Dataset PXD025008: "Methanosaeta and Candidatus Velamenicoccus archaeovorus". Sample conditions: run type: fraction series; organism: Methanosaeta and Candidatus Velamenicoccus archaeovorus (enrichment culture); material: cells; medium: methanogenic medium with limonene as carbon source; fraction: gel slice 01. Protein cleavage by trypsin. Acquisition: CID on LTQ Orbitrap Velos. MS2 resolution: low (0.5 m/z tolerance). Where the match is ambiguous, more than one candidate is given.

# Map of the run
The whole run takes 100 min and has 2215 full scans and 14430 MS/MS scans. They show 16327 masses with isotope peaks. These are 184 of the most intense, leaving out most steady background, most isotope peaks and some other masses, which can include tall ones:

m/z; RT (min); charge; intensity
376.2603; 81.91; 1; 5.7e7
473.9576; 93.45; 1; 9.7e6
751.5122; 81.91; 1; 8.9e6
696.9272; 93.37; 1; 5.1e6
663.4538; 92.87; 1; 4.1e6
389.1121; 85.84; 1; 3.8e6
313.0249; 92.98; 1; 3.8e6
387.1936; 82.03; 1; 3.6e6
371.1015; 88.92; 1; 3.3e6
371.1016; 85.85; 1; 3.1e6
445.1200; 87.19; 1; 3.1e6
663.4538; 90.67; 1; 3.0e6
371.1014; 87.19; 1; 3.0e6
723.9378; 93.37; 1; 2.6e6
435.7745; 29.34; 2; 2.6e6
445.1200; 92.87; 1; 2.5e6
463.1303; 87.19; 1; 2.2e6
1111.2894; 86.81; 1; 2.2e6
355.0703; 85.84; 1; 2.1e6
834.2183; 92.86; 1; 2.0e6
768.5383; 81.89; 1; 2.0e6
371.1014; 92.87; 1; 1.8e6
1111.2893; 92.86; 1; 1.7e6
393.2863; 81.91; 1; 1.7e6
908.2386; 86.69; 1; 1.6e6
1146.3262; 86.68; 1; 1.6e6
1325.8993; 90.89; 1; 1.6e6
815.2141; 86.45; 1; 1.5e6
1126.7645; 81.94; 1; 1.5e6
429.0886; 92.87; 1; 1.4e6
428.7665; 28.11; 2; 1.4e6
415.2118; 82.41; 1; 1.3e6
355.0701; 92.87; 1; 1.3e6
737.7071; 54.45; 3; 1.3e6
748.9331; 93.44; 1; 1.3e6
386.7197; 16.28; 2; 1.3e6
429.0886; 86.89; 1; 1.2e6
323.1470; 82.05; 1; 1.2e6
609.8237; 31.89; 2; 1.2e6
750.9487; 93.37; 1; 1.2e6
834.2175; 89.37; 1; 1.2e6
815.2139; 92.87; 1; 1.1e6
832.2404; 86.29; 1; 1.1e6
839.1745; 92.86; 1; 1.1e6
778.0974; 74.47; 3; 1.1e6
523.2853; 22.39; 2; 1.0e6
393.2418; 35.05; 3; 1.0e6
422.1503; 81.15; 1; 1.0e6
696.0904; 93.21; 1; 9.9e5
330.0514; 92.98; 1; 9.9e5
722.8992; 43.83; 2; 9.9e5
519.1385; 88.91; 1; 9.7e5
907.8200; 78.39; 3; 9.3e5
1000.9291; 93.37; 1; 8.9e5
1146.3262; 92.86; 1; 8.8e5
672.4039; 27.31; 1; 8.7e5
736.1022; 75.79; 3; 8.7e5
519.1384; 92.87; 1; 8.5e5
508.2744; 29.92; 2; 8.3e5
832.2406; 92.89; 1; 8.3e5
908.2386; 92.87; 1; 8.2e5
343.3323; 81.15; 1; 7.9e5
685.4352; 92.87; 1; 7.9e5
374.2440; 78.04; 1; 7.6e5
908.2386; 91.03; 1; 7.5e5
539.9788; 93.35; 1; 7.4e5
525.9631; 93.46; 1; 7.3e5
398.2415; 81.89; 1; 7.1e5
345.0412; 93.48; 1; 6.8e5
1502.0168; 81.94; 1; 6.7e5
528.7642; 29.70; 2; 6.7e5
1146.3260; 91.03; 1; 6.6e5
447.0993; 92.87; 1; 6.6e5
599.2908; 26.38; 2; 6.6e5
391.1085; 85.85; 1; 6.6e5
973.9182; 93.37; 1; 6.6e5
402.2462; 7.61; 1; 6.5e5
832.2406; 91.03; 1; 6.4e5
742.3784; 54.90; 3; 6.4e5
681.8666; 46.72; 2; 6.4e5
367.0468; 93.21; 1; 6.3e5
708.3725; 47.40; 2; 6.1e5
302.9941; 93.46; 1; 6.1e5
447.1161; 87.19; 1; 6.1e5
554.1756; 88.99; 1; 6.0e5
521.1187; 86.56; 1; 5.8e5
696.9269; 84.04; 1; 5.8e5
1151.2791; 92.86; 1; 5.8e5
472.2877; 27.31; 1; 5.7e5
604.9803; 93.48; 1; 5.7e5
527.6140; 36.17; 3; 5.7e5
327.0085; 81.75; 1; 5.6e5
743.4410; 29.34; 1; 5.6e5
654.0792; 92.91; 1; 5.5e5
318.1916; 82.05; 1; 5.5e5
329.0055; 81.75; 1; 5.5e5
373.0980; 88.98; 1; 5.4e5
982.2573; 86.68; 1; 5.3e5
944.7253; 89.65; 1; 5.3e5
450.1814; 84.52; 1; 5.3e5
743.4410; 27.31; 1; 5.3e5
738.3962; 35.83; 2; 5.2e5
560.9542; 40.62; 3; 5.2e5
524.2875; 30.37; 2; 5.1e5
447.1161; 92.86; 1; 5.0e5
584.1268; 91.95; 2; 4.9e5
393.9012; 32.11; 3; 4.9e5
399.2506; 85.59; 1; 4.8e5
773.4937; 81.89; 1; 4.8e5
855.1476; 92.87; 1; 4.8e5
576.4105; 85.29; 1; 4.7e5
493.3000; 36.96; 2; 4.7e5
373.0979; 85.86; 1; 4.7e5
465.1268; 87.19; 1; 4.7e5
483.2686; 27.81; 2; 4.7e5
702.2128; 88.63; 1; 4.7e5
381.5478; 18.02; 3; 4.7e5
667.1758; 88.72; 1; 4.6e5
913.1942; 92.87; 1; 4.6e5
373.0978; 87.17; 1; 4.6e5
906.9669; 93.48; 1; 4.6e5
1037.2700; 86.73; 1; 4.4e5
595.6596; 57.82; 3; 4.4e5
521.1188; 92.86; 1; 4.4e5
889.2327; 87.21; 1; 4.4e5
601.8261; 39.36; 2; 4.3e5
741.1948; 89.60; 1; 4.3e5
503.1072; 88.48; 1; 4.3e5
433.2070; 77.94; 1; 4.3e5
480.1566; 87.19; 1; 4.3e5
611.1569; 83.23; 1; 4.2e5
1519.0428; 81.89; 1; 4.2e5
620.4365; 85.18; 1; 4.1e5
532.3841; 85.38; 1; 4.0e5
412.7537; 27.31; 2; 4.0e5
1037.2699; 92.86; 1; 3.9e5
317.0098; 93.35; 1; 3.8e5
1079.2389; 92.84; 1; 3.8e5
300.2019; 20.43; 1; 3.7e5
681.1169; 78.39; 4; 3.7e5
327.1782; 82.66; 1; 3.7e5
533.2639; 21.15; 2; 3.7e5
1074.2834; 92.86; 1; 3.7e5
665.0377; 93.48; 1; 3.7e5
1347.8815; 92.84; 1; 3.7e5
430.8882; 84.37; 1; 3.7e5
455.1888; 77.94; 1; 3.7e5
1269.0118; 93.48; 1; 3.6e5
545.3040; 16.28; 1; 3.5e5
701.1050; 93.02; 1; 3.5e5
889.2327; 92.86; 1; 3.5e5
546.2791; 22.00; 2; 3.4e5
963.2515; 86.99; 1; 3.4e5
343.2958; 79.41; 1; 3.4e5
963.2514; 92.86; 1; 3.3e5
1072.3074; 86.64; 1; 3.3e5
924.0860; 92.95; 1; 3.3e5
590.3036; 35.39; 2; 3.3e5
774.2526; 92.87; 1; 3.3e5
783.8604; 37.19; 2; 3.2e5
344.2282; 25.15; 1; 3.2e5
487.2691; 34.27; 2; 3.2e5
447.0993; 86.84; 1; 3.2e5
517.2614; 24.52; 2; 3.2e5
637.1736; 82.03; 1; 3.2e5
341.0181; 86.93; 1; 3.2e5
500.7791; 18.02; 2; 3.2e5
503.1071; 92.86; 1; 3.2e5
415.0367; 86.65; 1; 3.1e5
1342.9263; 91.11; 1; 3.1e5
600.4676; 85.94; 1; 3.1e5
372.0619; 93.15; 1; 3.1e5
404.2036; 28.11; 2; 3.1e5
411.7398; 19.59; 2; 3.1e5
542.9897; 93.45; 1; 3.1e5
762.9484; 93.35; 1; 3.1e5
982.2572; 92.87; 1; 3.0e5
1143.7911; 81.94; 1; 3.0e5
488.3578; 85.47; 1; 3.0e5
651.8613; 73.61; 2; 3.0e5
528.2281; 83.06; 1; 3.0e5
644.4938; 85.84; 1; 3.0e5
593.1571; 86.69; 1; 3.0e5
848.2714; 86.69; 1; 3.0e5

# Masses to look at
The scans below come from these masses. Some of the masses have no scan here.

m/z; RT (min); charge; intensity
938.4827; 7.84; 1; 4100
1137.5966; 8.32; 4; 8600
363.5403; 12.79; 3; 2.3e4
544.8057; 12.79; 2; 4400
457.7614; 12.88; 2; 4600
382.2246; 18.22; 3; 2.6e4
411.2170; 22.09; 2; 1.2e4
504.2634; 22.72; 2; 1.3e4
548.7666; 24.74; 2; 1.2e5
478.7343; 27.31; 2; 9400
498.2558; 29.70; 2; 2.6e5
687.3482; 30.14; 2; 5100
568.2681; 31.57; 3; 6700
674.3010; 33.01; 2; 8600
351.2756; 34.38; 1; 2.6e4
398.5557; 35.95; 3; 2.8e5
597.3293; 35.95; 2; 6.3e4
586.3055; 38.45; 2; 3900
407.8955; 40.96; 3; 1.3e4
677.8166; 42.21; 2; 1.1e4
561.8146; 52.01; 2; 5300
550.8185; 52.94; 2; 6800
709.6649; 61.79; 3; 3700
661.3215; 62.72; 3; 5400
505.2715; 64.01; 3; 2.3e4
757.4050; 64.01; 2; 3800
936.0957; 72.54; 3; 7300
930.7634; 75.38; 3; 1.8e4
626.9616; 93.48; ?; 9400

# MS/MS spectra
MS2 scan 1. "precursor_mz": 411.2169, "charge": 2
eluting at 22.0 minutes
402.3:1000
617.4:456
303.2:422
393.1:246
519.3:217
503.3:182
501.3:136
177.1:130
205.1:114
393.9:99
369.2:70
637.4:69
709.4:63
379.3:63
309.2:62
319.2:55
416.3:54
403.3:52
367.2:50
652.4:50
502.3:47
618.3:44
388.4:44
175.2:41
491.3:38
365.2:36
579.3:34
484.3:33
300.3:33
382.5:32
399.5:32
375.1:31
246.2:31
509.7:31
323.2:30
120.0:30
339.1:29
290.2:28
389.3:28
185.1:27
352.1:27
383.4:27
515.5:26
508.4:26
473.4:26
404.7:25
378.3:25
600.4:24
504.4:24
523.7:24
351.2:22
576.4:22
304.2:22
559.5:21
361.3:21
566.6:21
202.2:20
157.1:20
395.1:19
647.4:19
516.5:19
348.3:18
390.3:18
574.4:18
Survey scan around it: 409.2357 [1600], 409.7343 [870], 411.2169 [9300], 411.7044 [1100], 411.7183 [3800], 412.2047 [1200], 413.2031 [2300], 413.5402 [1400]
Peaks accounted for: 120.0 -> immonium F, 157.1 -> y1-H2O, 175.2 -> y1, 177.1 -> a2, 205.1 -> b2, 246.2 -> y2, 303.2 -> y3, 319.2 -> b3, 402.3 -> precursor-H2O^2, 416.3 -> y4, 491.3 -> a5, 501.3 -> b5-H2O, 503.3 -> y5, 504.4 -> y5 isotope, 519.3 -> b5, 576.4 -> b6, 617.4 -> y6, 618.3 -> y6 isotope, 647.4 -> b7
Call: GFNSLGAR
Certainty: 99%
Close rivals: nothing close

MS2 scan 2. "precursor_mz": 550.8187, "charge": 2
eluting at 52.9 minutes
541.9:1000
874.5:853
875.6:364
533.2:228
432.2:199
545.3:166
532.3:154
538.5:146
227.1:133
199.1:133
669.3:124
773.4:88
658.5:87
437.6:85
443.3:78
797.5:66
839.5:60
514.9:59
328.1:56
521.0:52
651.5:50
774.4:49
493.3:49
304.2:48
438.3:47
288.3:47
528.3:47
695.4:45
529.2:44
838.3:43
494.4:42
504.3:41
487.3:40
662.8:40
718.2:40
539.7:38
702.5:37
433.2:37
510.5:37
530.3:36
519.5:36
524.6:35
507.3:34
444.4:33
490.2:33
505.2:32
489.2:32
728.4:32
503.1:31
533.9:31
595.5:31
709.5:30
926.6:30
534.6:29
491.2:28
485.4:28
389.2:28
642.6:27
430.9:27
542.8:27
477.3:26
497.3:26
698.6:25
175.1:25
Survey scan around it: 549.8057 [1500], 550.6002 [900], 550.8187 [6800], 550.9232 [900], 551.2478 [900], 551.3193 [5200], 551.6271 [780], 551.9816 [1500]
Peaks accounted for: 175.1 -> y1, 199.1 -> a2, 227.1 -> b2, 304.2 -> y2, 328.1 -> b3, 432.2 -> y3, 433.2 -> y3 isotope, 437.6 -> y7^2, 443.3 -> b4, 541.9 -> precursor-H2O^2, 545.3 -> y4, 651.5 -> b6-H2O, 658.5 -> y5, 669.3 -> b6, 773.4 -> y6, 774.4 -> y6 isotope, 797.5 -> b7, 874.5 -> y7, 875.6 -> y7 isotope, 926.6 -> b8
Call: LITDLIQER
Certainty: 99%
Close rivals: nothing close

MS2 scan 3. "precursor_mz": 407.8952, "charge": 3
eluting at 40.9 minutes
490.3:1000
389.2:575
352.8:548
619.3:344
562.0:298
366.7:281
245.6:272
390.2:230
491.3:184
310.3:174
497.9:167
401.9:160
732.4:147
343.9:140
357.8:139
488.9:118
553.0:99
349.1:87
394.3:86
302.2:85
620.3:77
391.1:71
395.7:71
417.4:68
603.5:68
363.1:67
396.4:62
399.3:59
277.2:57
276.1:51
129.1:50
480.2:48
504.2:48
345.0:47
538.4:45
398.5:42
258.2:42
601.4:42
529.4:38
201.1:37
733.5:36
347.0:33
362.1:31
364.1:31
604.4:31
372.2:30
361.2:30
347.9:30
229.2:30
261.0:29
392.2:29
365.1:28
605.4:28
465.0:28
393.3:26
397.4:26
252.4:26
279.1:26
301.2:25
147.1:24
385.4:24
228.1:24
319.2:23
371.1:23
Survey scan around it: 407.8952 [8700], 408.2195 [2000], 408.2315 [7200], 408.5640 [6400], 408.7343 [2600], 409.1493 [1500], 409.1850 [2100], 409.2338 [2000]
Peaks accounted for: 129.1 -> y1-H2O, 147.1 -> y1, 228.1 -> b2, 245.6 -> y4^2, 258.2 -> y2-H2O, 276.1 -> y2, 302.2 -> y5^2, 310.3 -> b5^2, 357.8 -> b6-H2O^2, 366.7 -> b6^2, 372.2 -> y3-NH3, 389.2 -> y3, 401.9 -> precursor-H2O^3, 488.9 -> y8-H2O^2, 490.3 -> y4, 491.3 -> y4 isotope, 497.9 -> y8^2, 504.2 -> b4, 553.0 -> y9-H2O^2, 562.0 -> y9^2, 603.5 -> y5, 604.4 -> y5 isotope, 619.3 -> b5, 620.3 -> b5 isotope, 732.4 -> b6, 733.5 -> b6 isotope
Call: VKFEDITLEK
Certainty: 99%
Close rivals: nothing close

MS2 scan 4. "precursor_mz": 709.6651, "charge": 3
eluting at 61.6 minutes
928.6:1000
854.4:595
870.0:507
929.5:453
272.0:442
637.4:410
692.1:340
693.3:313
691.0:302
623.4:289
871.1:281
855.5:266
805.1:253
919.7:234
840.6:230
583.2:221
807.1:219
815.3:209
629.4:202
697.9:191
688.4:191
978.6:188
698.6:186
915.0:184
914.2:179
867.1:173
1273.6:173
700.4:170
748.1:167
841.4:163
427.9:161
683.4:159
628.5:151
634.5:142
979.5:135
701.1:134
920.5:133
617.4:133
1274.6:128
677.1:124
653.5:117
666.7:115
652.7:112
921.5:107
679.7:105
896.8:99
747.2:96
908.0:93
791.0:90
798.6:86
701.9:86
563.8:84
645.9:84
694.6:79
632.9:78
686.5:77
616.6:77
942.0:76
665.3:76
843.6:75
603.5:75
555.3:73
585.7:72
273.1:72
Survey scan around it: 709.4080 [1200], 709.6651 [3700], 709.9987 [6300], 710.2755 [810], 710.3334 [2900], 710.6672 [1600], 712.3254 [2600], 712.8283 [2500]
Peaks accounted for: 272.0 -> y2, 427.9 -> y7^2, 563.8 -> b10^2, 628.5 -> y5 or b11-H2O^2, 634.5 -> y10^2, 637.4 -> b11^2, 691.0 -> y11^2, 805.1 -> y13^2, 807.1 -> b14^2, 840.6 -> y14^2, 854.4 -> y7, 855.5 -> y7 isotope, 914.2 -> y15^2, 928.6 -> b16^2, 978.6 -> y16^2, 1273.6 -> b11, 1274.6 -> b11 isotope
Call: GNEM(+15.99)ADLLHEFPELQDPR
Certainty: 99%
Close rivals: nothing close

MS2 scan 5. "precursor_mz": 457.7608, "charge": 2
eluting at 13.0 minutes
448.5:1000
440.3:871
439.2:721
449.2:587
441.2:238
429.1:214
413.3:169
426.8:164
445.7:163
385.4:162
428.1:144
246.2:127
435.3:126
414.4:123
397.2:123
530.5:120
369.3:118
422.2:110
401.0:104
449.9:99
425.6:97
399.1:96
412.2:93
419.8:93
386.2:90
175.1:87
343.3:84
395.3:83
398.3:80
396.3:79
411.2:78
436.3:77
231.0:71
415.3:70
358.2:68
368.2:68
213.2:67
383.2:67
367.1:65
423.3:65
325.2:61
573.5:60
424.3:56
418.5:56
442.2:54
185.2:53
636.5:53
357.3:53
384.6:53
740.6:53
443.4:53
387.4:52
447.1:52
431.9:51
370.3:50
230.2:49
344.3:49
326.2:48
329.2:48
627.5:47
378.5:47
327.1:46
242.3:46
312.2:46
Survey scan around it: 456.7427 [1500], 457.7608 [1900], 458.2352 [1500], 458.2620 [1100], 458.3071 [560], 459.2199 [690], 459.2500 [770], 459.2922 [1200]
Peaks accounted for: none
Call: not identified

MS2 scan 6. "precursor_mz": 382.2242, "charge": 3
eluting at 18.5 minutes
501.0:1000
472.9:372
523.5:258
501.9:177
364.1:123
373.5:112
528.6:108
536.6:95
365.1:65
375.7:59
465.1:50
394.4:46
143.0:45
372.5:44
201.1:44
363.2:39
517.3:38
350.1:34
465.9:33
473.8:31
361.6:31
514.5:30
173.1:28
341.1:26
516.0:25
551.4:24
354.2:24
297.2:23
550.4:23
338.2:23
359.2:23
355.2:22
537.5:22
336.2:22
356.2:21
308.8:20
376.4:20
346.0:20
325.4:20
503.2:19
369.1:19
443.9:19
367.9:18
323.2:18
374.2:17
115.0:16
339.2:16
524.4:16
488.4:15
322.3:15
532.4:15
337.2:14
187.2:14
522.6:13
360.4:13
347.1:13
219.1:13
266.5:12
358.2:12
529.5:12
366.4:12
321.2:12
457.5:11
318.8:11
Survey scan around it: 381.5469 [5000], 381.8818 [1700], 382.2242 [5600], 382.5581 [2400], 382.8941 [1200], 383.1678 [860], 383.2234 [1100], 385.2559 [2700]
Peaks accounted for: none
Call: unassigned

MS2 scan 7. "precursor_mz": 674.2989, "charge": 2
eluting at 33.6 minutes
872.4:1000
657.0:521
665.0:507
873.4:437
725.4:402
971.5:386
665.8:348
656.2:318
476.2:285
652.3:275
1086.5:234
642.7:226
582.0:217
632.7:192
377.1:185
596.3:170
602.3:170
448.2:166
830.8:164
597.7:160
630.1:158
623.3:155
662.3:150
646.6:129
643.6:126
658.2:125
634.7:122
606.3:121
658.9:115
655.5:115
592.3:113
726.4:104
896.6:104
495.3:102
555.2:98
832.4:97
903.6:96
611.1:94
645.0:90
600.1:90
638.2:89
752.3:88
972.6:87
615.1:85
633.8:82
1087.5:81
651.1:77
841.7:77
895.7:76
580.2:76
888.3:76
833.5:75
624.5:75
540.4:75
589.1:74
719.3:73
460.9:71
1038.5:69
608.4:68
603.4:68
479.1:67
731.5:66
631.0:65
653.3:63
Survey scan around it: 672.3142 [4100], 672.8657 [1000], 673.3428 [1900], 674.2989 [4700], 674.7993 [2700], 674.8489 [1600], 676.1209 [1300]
Peaks accounted for: 377.1 -> b3, 448.2 -> a4, 476.2 -> b4, 495.3 -> y4, 596.3 -> y5, 606.3 -> b5-NH3, 623.3 -> b5, 624.5 -> b5 isotope, 665.0 -> precursor-H2O^2, 725.4 -> y6, 726.4 -> y6 isotope, 752.3 -> b6, 872.4 -> y7, 873.4 -> y7 isotope, 971.5 -> y8, 972.6 -> y8 isotope, 1038.5 -> b9, 1086.5 -> y9, 1087.5 -> y9 isotope
Call: M(+15.99)NDVFETNAYK
Certainty: 99%
Close rivals: nothing close

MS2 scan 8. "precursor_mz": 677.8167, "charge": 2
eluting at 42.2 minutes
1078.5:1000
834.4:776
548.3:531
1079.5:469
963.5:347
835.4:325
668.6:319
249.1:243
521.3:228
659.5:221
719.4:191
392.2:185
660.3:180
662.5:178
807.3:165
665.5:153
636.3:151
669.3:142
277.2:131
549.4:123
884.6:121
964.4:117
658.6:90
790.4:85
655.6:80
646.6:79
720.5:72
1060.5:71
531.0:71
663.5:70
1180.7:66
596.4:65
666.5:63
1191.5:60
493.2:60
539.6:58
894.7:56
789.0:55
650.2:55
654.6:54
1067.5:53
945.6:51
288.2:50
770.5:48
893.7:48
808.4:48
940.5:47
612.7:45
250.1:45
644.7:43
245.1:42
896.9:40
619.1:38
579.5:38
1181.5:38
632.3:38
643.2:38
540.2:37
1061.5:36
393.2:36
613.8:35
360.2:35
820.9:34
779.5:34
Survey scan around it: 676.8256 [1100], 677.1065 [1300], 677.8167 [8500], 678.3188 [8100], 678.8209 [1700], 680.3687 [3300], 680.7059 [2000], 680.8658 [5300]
Peaks accounted for: 249.1 -> a2, 277.2 -> b2, 288.2 -> y2, 360.2 -> y6^2, 392.2 -> b3, 393.2 -> b3 isotope, 493.2 -> a4, 521.3 -> b4, 548.3 -> y4, 549.4 -> y4 isotope, 596.4 -> y10^2, 636.3 -> b5, 662.5 -> y5, 663.5 -> y5 isotope, 668.6 -> precursor-H2O^2, 719.4 -> y6, 720.5 -> y6 isotope, 790.4 -> b7-NH3, 807.3 -> b7, 808.4 -> b7 isotope, 834.4 -> y7, 835.4 -> y7 isotope, 945.6 -> y8-H2O, 963.5 -> y8, 964.4 -> y8 isotope, 1060.5 -> y9-H2O, 1067.5 -> b9, 1078.5 -> y9, 1079.5 -> y9 isotope, 1180.7 -> b10, 1181.5 -> b10 isotope, 1191.5 -> y10
Call: YLDEN(+0.98)GNPYLR
Certainty: 99%
Close rivals: nothing close

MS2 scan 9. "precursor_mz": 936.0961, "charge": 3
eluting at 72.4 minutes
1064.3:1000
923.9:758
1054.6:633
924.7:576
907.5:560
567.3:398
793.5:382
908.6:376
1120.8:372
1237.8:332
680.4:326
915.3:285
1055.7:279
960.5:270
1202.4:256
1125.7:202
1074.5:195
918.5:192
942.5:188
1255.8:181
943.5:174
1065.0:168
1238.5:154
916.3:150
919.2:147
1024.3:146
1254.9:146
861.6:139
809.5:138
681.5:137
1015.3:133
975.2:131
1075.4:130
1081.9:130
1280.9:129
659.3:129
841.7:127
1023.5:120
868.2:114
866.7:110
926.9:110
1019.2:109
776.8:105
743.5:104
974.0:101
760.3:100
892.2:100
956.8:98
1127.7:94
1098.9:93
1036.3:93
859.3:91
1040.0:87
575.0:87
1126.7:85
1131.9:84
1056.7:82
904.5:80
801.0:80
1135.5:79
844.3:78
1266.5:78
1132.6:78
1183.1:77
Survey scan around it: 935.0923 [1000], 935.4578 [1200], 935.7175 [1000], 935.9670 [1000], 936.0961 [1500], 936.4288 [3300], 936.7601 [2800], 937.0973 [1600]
Peaks accounted for: 567.3 -> y5, 659.3 -> b6, 680.4 -> y6, 681.5 -> y6 isotope, 760.3 -> b7, 776.8 -> b14^2, 793.5 -> y7, 809.5 -> y14^2, 844.3 -> b8-NH3, 907.5 -> y8, 908.6 -> y8 isotope, 923.9 -> y16^2, 960.5 -> b9, 1024.3 -> y18^2, 1054.6 -> y9, 1055.7 -> y9 isotope, 1064.3 -> b19^2, 1074.5 -> b10 or y19^2, 1120.8 -> b20^2, 1125.7 -> y10, 1126.7 -> y10 isotope, 1237.8 -> b22^2
Call: VSNQDDTTVNDM(+15.99)SEEAFNIIYASVK
Certainty: 99%
Close rivals: nothing close

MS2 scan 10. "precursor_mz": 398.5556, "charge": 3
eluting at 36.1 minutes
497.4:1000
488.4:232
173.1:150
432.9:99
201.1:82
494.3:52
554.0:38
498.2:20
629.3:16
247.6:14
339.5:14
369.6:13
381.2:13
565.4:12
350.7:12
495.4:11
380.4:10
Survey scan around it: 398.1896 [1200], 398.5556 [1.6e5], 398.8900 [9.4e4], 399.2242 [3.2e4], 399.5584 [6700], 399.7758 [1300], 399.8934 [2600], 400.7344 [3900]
Peaks accounted for: 173.1 -> a2, 201.1 -> b2, 432.9 -> y8^2, 488.4 -> y9-H2O^2, 494.3 -> y4, 495.4 -> y4 isotope, 497.4 -> y9^2, 554.0 -> y10^2, 629.3 -> b6
Call: SLEGELAPLHK
Certainty: 99%
Close rivals: nothing close

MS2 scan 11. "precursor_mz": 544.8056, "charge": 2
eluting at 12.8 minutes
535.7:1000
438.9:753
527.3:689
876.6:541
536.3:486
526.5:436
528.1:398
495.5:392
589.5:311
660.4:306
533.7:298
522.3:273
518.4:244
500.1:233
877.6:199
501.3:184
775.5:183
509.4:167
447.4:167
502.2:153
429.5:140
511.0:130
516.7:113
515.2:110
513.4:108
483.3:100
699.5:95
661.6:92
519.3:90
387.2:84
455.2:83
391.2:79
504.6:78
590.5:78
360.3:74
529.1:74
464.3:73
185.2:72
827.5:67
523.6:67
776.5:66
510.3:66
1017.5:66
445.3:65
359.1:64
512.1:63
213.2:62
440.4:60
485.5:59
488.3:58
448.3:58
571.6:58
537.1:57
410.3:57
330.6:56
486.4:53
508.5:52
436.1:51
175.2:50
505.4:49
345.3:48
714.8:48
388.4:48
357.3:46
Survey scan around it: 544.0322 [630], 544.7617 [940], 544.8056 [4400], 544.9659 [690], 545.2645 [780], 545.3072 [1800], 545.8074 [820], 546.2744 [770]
Peaks accounted for: 175.2 -> y1, 185.2 -> a2, 213.2 -> b2, 360.3 -> y3, 438.9 -> y9^2, 447.4 -> y4, 448.3 -> y4 isotope, 495.5 -> y10^2, 518.4 -> y5, 519.3 -> y5 isotope, 535.7 -> precursor-H2O^2, 589.5 -> y6, 590.5 -> y6 isotope, 660.4 -> y7, 661.6 -> y7 isotope, 775.5 -> y8, 776.5 -> y8 isotope, 876.6 -> y9, 877.6 -> y9 isotope
Call: VLTDAAASGKR
Certainty: 99%
Close rivals: nothing close

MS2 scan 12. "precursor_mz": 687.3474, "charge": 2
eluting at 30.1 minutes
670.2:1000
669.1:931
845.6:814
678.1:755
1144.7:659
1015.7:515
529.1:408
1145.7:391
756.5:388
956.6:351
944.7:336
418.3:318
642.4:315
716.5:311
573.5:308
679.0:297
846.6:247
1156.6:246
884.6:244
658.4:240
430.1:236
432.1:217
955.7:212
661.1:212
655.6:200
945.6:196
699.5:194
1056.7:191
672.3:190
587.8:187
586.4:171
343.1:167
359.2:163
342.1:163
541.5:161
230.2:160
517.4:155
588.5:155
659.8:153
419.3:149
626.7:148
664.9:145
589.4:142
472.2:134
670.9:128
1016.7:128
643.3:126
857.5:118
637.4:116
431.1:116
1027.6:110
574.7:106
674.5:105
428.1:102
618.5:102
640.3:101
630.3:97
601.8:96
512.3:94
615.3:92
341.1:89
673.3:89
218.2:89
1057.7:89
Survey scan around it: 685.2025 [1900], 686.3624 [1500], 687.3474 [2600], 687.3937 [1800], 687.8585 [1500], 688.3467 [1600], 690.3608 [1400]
Peaks accounted for: 218.2 -> y2, 230.2 -> b2, 341.1 -> b3-H2O, 342.1 -> b3-NH3, 359.2 -> b3, 418.3 -> y4, 430.1 -> b4, 512.3 -> b5-NH3, 517.4 -> y5, 529.1 -> b5, 588.5 -> y6, 640.3 -> b6-H2O, 658.4 -> b6, 678.1 -> precursor-H2O^2, 716.5 -> y7, 845.6 -> y8, 846.6 -> y8 isotope, 857.5 -> b8, 944.7 -> y9, 945.6 -> y9 isotope, 956.6 -> b9, 1015.7 -> y10, 1016.7 -> y10 isotope, 1027.6 -> b10, 1144.7 -> y11, 1145.7 -> y11 isotope, 1156.6 -> b11
Call: TQEAVEQAVAEAK
Certainty: 99%
Close rivals: nothing close

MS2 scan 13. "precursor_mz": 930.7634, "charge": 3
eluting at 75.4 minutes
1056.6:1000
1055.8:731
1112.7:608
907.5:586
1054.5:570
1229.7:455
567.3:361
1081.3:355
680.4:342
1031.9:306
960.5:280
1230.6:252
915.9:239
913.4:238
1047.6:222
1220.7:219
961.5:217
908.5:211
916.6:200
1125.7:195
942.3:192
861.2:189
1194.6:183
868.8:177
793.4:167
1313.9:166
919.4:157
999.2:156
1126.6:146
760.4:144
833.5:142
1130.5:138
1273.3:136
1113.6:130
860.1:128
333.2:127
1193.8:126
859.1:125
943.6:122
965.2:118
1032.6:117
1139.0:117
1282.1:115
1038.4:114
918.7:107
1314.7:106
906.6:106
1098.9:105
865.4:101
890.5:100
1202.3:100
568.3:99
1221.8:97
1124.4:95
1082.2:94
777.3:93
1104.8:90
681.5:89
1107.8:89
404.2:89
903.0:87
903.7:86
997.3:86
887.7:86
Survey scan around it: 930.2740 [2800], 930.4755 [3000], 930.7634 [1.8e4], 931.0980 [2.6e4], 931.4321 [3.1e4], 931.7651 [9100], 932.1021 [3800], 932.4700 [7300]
Against scan 9, the neutral mass is about 16.00 Da lighter. Shared peaks include that scan's b9, y5, y6, y7, y8, y9 and y10. Shifted by that mass, divided by the ion's charge: scan 9's b19^2 to 1055.8, b20^2 to 1112.7, b22^2 to 1229.7, y16^2 to 915.9.
Peaks accounted for: 333.2 -> y3, 404.2 -> y4, 567.3 -> y5, 568.3 -> y5 isotope, 680.4 -> y6, 681.5 -> y6 isotope, 793.4 -> y7, 833.5 -> b15^2, 859.1 -> y15^2, 861.2 -> b8, 868.8 -> b16^2, 890.5 -> y8-NH3, 907.5 -> y8, 908.5 -> y8 isotope, 915.9 -> y16^2, 942.3 -> b17^2 or b9-H2O, 960.5 -> b9, 961.5 -> b9 isotope, 1054.5 -> y9, 1055.8 -> b19^2, 1112.7 -> b20^2, 1124.4 -> y20^2, 1125.7 -> y10, 1126.6 -> y10 isotope, 1193.8 -> b21^2, 1220.7 -> b22-H2O^2, 1229.7 -> b22^2, 1273.3 -> b23^2
Call: VSNQDDTTVNDMSEEAFNIIYASVK
Certainty: 99%
Close rivals: nothing close

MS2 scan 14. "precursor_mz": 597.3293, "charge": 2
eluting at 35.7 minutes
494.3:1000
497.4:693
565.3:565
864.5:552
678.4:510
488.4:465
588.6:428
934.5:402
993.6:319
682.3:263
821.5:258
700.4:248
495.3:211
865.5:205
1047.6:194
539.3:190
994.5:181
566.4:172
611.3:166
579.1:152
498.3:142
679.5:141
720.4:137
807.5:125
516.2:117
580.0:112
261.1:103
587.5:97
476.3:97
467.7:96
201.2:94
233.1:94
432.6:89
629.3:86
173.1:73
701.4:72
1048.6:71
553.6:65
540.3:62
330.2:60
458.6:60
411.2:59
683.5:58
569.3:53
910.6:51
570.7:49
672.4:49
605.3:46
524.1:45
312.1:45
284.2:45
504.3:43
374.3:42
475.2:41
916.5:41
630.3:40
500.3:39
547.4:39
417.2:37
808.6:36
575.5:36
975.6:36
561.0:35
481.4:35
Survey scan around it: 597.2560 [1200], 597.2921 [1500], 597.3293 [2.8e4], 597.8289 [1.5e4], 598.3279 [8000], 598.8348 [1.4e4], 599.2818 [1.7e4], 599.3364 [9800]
The same neutral mass as scan 10, in a different charge state and at about the same time. Recurring here: that scan's b2, b6, y4 and y9^2.
Peaks accounted for: 173.1 -> a2, 201.2 -> b2, 284.2 -> y2, 312.1 -> b3-H2O, 330.2 -> b3, 476.3 -> y4-H2O, 488.4 -> y9-H2O^2, 494.3 -> y4, 495.3 -> y4 isotope, 497.4 -> y9^2, 516.2 -> b5, 547.4 -> y5-H2O, 565.3 -> y5, 566.4 -> y5 isotope, 588.6 -> precursor-H2O^2, 611.3 -> b6-H2O, 629.3 -> b6, 630.3 -> b6 isotope, 672.4 -> a7, 678.4 -> y6, 679.5 -> y6 isotope, 682.3 -> b7-H2O, 683.5 -> b7-H2O isotope, 700.4 -> b7, 701.4 -> b7 isotope, 807.5 -> y7, 808.6 -> y7 isotope, 864.5 -> y8, 865.5 -> y8 isotope, 910.6 -> b9, 975.6 -> y9-H2O, 993.6 -> y9, 994.5 -> y9 isotope, 1047.6 -> b10, 1048.6 -> b10 isotope
Call: SLEGELAPLHK
Certainty: 99%
Close rivals: nothing close

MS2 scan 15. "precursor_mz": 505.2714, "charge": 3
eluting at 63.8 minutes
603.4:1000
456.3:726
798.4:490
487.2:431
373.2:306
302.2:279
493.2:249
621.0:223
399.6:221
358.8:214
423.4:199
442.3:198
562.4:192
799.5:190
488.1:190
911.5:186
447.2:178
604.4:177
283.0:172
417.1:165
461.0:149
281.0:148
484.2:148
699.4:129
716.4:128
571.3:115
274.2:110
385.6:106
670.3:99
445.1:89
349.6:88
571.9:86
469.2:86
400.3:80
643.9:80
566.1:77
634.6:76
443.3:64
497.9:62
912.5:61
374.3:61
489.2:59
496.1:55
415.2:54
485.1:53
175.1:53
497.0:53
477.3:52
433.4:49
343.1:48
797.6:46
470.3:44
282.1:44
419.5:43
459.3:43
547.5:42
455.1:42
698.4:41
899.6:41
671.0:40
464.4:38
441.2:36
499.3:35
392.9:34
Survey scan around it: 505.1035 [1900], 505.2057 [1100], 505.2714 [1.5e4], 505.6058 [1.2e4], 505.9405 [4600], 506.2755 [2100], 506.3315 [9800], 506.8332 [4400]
Peaks accounted for: 175.1 -> y1, 274.2 -> y2, 302.2 -> y5^2, 358.8 -> y6^2, 373.2 -> y3, 374.3 -> y3 isotope, 456.3 -> b8^2, 562.4 -> b10-H2O^2, 571.3 -> b10^2, 603.4 -> y5, 604.4 -> y5 isotope, 621.0 -> b11^2, 670.3 -> b12^2, 698.4 -> y6-H2O, 699.4 -> b6 or y6-NH3, 716.4 -> y6, 798.4 -> b7, 799.5 -> b7 isotope, 911.5 -> b8, 912.5 -> b8 isotope
Call: DLHGFEVITEVVR
Certainty: 99%
Close rivals: nothing close

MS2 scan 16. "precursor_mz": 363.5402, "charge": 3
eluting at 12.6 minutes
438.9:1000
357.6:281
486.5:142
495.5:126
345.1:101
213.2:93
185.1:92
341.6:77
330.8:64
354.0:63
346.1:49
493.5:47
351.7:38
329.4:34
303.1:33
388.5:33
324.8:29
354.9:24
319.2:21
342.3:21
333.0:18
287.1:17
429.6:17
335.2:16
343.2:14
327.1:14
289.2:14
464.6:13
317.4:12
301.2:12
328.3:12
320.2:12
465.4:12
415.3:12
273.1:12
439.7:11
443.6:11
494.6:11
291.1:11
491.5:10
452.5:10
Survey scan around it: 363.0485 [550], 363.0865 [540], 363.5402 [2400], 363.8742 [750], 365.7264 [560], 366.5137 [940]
Same neutral mass as scan 11, at another charge and at about the same time. Shared peaks include that scan's b2, y9^2 and y10^2.
Peaks accounted for: 185.1 -> a2, 213.2 -> b2, 303.1 -> y2, 342.3 -> y3-H2O, 357.6 -> precursor-H2O^3, 388.5 -> y8^2, 438.9 -> y9^2, 486.5 -> y10-H2O^2, 495.5 -> y10^2
Call: VLTDAAASGKR
Certainty: 90%
Close rivals: nothing close

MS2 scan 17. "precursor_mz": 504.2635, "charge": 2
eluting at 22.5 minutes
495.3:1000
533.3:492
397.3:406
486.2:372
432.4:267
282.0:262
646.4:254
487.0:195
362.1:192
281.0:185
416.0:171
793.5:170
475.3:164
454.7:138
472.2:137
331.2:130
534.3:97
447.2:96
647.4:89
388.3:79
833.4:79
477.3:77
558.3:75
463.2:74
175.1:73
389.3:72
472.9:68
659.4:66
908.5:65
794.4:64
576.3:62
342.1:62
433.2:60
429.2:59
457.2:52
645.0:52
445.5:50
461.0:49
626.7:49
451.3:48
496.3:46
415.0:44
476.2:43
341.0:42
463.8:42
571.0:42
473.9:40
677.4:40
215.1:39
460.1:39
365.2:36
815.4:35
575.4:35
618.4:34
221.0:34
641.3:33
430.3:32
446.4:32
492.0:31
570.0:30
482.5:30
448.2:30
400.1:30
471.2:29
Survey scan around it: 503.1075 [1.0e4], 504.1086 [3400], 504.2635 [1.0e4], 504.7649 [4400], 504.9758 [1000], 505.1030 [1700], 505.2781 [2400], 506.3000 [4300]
Peaks accounted for: 175.1 -> y1, 215.1 -> b2, 331.2 -> y3, 362.1 -> b3, 397.3 -> y7^2, 432.4 -> y4, 433.2 -> y4 isotope, 447.2 -> a4, 454.7 -> y8^2, 457.2 -> b4-H2O, 475.3 -> b4, 476.2 -> b4 isotope, 495.3 -> precursor-H2O^2, 533.3 -> y5, 534.3 -> y5 isotope, 558.3 -> b5-H2O, 576.3 -> b5, 646.4 -> y6, 647.4 -> y6 isotope, 659.4 -> b6-H2O, 677.4 -> b6, 793.5 -> y7, 794.4 -> y7 isotope, 815.4 -> b8-H2O, 833.4 -> b8, 908.5 -> y8
Call: VDM(+15.99)LTTGVR
Certainty: 99%
Close rivals: nothing close

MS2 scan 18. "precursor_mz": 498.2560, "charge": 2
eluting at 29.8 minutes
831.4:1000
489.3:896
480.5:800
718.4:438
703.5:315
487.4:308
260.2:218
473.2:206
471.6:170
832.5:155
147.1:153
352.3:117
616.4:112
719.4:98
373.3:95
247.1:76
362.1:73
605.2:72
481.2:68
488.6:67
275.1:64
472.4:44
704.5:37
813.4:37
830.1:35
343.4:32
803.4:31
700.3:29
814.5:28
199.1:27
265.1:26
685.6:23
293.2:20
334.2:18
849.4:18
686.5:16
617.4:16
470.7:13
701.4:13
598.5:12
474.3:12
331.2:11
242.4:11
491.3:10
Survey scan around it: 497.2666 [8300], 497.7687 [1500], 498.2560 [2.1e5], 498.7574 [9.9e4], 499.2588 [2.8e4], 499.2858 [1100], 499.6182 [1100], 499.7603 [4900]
Peaks accounted for: 147.1 -> y1, 260.2 -> y2, 265.1 -> a2, 275.1 -> b2-H2O, 293.2 -> b2, 343.4 -> y6-H2O^2, 352.3 -> a3 or y6^2, 362.1 -> b3-H2O, 373.3 -> y3, 487.4 -> y4, 489.3 -> precursor-H2O^2, 605.2 -> b5-H2O, 616.4 -> y5, 617.4 -> y5 isotope, 703.5 -> y6, 704.5 -> y6 isotope, 718.4 -> b6-H2O, 719.4 -> b6-H2O isotope, 831.4 -> b7-H2O, 832.5 -> b7-H2O isotope
Call: EYSENLIK
Certainty: 99%
Close rivals: nothing close

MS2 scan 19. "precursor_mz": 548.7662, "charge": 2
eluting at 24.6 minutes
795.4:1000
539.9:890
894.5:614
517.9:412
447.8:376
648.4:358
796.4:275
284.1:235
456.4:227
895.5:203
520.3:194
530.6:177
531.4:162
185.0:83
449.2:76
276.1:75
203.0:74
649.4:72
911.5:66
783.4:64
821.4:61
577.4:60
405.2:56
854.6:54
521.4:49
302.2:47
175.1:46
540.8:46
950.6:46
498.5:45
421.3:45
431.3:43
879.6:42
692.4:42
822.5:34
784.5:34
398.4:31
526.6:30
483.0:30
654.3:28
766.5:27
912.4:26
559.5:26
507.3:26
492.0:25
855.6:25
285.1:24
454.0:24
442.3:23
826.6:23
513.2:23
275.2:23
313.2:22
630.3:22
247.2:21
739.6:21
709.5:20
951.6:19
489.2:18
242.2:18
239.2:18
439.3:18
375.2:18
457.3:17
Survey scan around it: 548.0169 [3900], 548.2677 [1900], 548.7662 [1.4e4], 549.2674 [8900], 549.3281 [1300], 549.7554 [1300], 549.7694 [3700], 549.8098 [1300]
Peaks accounted for: 185.0 -> b2-H2O, 276.1 -> y2, 284.1 -> b3-H2O, 302.2 -> b3, 405.2 -> y3, 421.3 -> a4, 431.3 -> b4-H2O, 447.8 -> y7^2, 449.2 -> b4, 520.3 -> y4, 521.4 -> y4 isotope, 539.9 -> precursor-H2O^2, 577.4 -> b5, 630.3 -> y5-H2O, 648.4 -> y5, 649.4 -> y5 isotope, 692.4 -> b6, 795.4 -> y6, 796.4 -> y6 isotope, 821.4 -> b7, 822.5 -> b7 isotope, 894.5 -> y7, 895.5 -> y7 isotope
Call: TTVFQDETR
Certainty: 99%
Close rivals: nothing close

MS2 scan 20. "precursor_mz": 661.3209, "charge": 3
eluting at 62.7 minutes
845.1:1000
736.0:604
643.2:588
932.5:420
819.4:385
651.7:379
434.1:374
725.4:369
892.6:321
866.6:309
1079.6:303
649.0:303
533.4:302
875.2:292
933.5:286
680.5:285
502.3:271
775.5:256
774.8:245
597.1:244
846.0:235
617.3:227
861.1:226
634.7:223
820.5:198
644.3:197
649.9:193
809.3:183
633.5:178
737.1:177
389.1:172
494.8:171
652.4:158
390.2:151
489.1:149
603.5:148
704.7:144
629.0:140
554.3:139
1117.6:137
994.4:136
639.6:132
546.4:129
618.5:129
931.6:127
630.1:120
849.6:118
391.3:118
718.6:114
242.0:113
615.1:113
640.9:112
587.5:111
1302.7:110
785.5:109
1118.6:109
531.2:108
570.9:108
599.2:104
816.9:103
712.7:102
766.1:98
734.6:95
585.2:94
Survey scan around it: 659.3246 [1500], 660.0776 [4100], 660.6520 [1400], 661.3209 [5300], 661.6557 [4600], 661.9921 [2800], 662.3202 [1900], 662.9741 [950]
Peaks accounted for: 434.1 -> y4 or y8^2, 494.8 -> b9^2, 533.4 -> y5, 554.3 -> y10^2, 587.5 -> b11^2, 643.2 -> b12-H2O^2, 651.7 -> b12^2, 680.5 -> y6, 725.4 -> b13^2, 766.1 -> b14-H2O^2, 809.3 -> y7, 861.1 -> b16^2, 866.6 -> y8, 892.6 -> y16^2, 994.4 -> y9, 1302.7 -> b12
Call: VVTMSEDILQGEFVN(+0.98)GSR
Certainty: 85%
Close rivals: nothing close

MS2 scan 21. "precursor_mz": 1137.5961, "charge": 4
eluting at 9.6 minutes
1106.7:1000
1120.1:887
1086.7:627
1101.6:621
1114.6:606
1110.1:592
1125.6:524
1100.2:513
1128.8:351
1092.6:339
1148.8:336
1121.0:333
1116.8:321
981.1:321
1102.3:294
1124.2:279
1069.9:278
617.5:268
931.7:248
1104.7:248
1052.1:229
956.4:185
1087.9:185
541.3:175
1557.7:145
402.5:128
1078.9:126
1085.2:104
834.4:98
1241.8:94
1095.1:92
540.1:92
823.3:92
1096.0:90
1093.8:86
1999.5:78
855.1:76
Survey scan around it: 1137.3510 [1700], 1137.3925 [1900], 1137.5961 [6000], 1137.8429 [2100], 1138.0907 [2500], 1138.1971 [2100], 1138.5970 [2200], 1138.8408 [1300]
Peaks accounted for: none
Call: no reliable match

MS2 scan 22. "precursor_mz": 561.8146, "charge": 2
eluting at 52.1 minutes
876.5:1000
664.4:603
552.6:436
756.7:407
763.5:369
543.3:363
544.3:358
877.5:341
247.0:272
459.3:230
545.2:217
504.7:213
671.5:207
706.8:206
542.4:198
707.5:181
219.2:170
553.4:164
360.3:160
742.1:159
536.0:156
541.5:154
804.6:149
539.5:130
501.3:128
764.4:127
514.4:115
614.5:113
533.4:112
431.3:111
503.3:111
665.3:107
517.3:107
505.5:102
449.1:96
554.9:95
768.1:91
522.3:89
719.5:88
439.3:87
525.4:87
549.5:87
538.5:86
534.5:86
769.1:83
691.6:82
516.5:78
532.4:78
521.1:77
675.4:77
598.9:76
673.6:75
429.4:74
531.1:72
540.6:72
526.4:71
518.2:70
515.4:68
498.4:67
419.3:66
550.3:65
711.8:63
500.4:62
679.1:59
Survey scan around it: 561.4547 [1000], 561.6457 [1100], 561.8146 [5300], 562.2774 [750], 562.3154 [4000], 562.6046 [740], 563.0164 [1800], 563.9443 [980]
Peaks accounted for: 219.2 -> a2, 360.3 -> b3, 431.3 -> a4, 459.3 -> b4, 532.4 -> a5, 542.4 -> b5-H2O, 552.6 -> precursor-H2O^2, 664.4 -> y6, 665.3 -> y6 isotope, 763.5 -> y7, 764.4 -> y7 isotope, 876.5 -> y8
Call: FVLVTGMEVK
Certainty: 90%
Close rivals: nothing close

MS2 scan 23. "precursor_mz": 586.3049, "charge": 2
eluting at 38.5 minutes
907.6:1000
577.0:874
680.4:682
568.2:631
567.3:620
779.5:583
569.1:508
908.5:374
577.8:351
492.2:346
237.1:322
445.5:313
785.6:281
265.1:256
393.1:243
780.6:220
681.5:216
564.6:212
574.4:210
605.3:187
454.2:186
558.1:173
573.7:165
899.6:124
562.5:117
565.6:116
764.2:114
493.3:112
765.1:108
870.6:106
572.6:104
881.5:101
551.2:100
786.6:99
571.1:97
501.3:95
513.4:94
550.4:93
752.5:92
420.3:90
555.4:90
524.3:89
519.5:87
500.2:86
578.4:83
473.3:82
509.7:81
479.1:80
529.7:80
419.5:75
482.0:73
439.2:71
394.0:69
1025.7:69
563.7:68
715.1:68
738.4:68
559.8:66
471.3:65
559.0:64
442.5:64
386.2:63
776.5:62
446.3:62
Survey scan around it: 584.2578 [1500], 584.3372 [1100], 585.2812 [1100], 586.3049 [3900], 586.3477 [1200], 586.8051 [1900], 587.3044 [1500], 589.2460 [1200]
Peaks accounted for: 237.1 -> a2, 265.1 -> b2, 393.1 -> b3, 394.0 -> b3 isotope, 420.3 -> y4, 454.2 -> y8^2, 492.2 -> b4, 493.3 -> b4 isotope, 567.3 -> y5, 577.0 -> precursor-H2O^2, 605.3 -> b5, 680.4 -> y6, 681.5 -> y6 isotope, 752.5 -> b6, 779.5 -> y7, 780.6 -> y7 isotope, 881.5 -> b7, 907.6 -> y8, 908.5 -> y8 isotope
Call: TYQVIFEGSK
Certainty: 99%
Close rivals: nothing close

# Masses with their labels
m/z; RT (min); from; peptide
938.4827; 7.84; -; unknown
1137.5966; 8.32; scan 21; unknown
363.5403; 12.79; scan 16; VLTDAAASGKR
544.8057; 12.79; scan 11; VLTDAAASGKR
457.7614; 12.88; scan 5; unknown
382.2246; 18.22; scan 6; unknown
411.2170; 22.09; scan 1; GFNSLGAR
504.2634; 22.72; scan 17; VDM(+15.99)LTTGVR
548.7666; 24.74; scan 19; TTVFQDETR
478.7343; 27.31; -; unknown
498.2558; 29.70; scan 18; EYSENLIK
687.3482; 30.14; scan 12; TQEAVEQAVAEAK
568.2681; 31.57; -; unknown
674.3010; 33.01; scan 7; M(+15.99)NDVFETNAYK
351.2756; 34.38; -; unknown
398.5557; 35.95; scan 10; SLEGELAPLHK
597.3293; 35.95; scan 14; SLEGELAPLHK
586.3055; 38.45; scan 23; TYQVIFEGSK
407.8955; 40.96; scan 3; VKFEDITLEK
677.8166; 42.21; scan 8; YLDEN(+0.98)GNPYLR
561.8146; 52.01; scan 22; FVLVTGMEVK
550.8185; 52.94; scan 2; LITDLIQER
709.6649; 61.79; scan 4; GNEM(+15.99)ADLLHEFPELQDPR
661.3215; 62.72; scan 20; VVTMSEDILQGEFVN(+0.98)GSR
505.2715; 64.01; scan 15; DLHGFEVITEVVR
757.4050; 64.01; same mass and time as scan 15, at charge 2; DLHGFEVITEVVR
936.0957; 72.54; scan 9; VSNQDDTTVNDM(+15.99)SEEAFNIIYASVK
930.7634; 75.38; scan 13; VSNQDDTTVNDMSEEAFNIIYASVK
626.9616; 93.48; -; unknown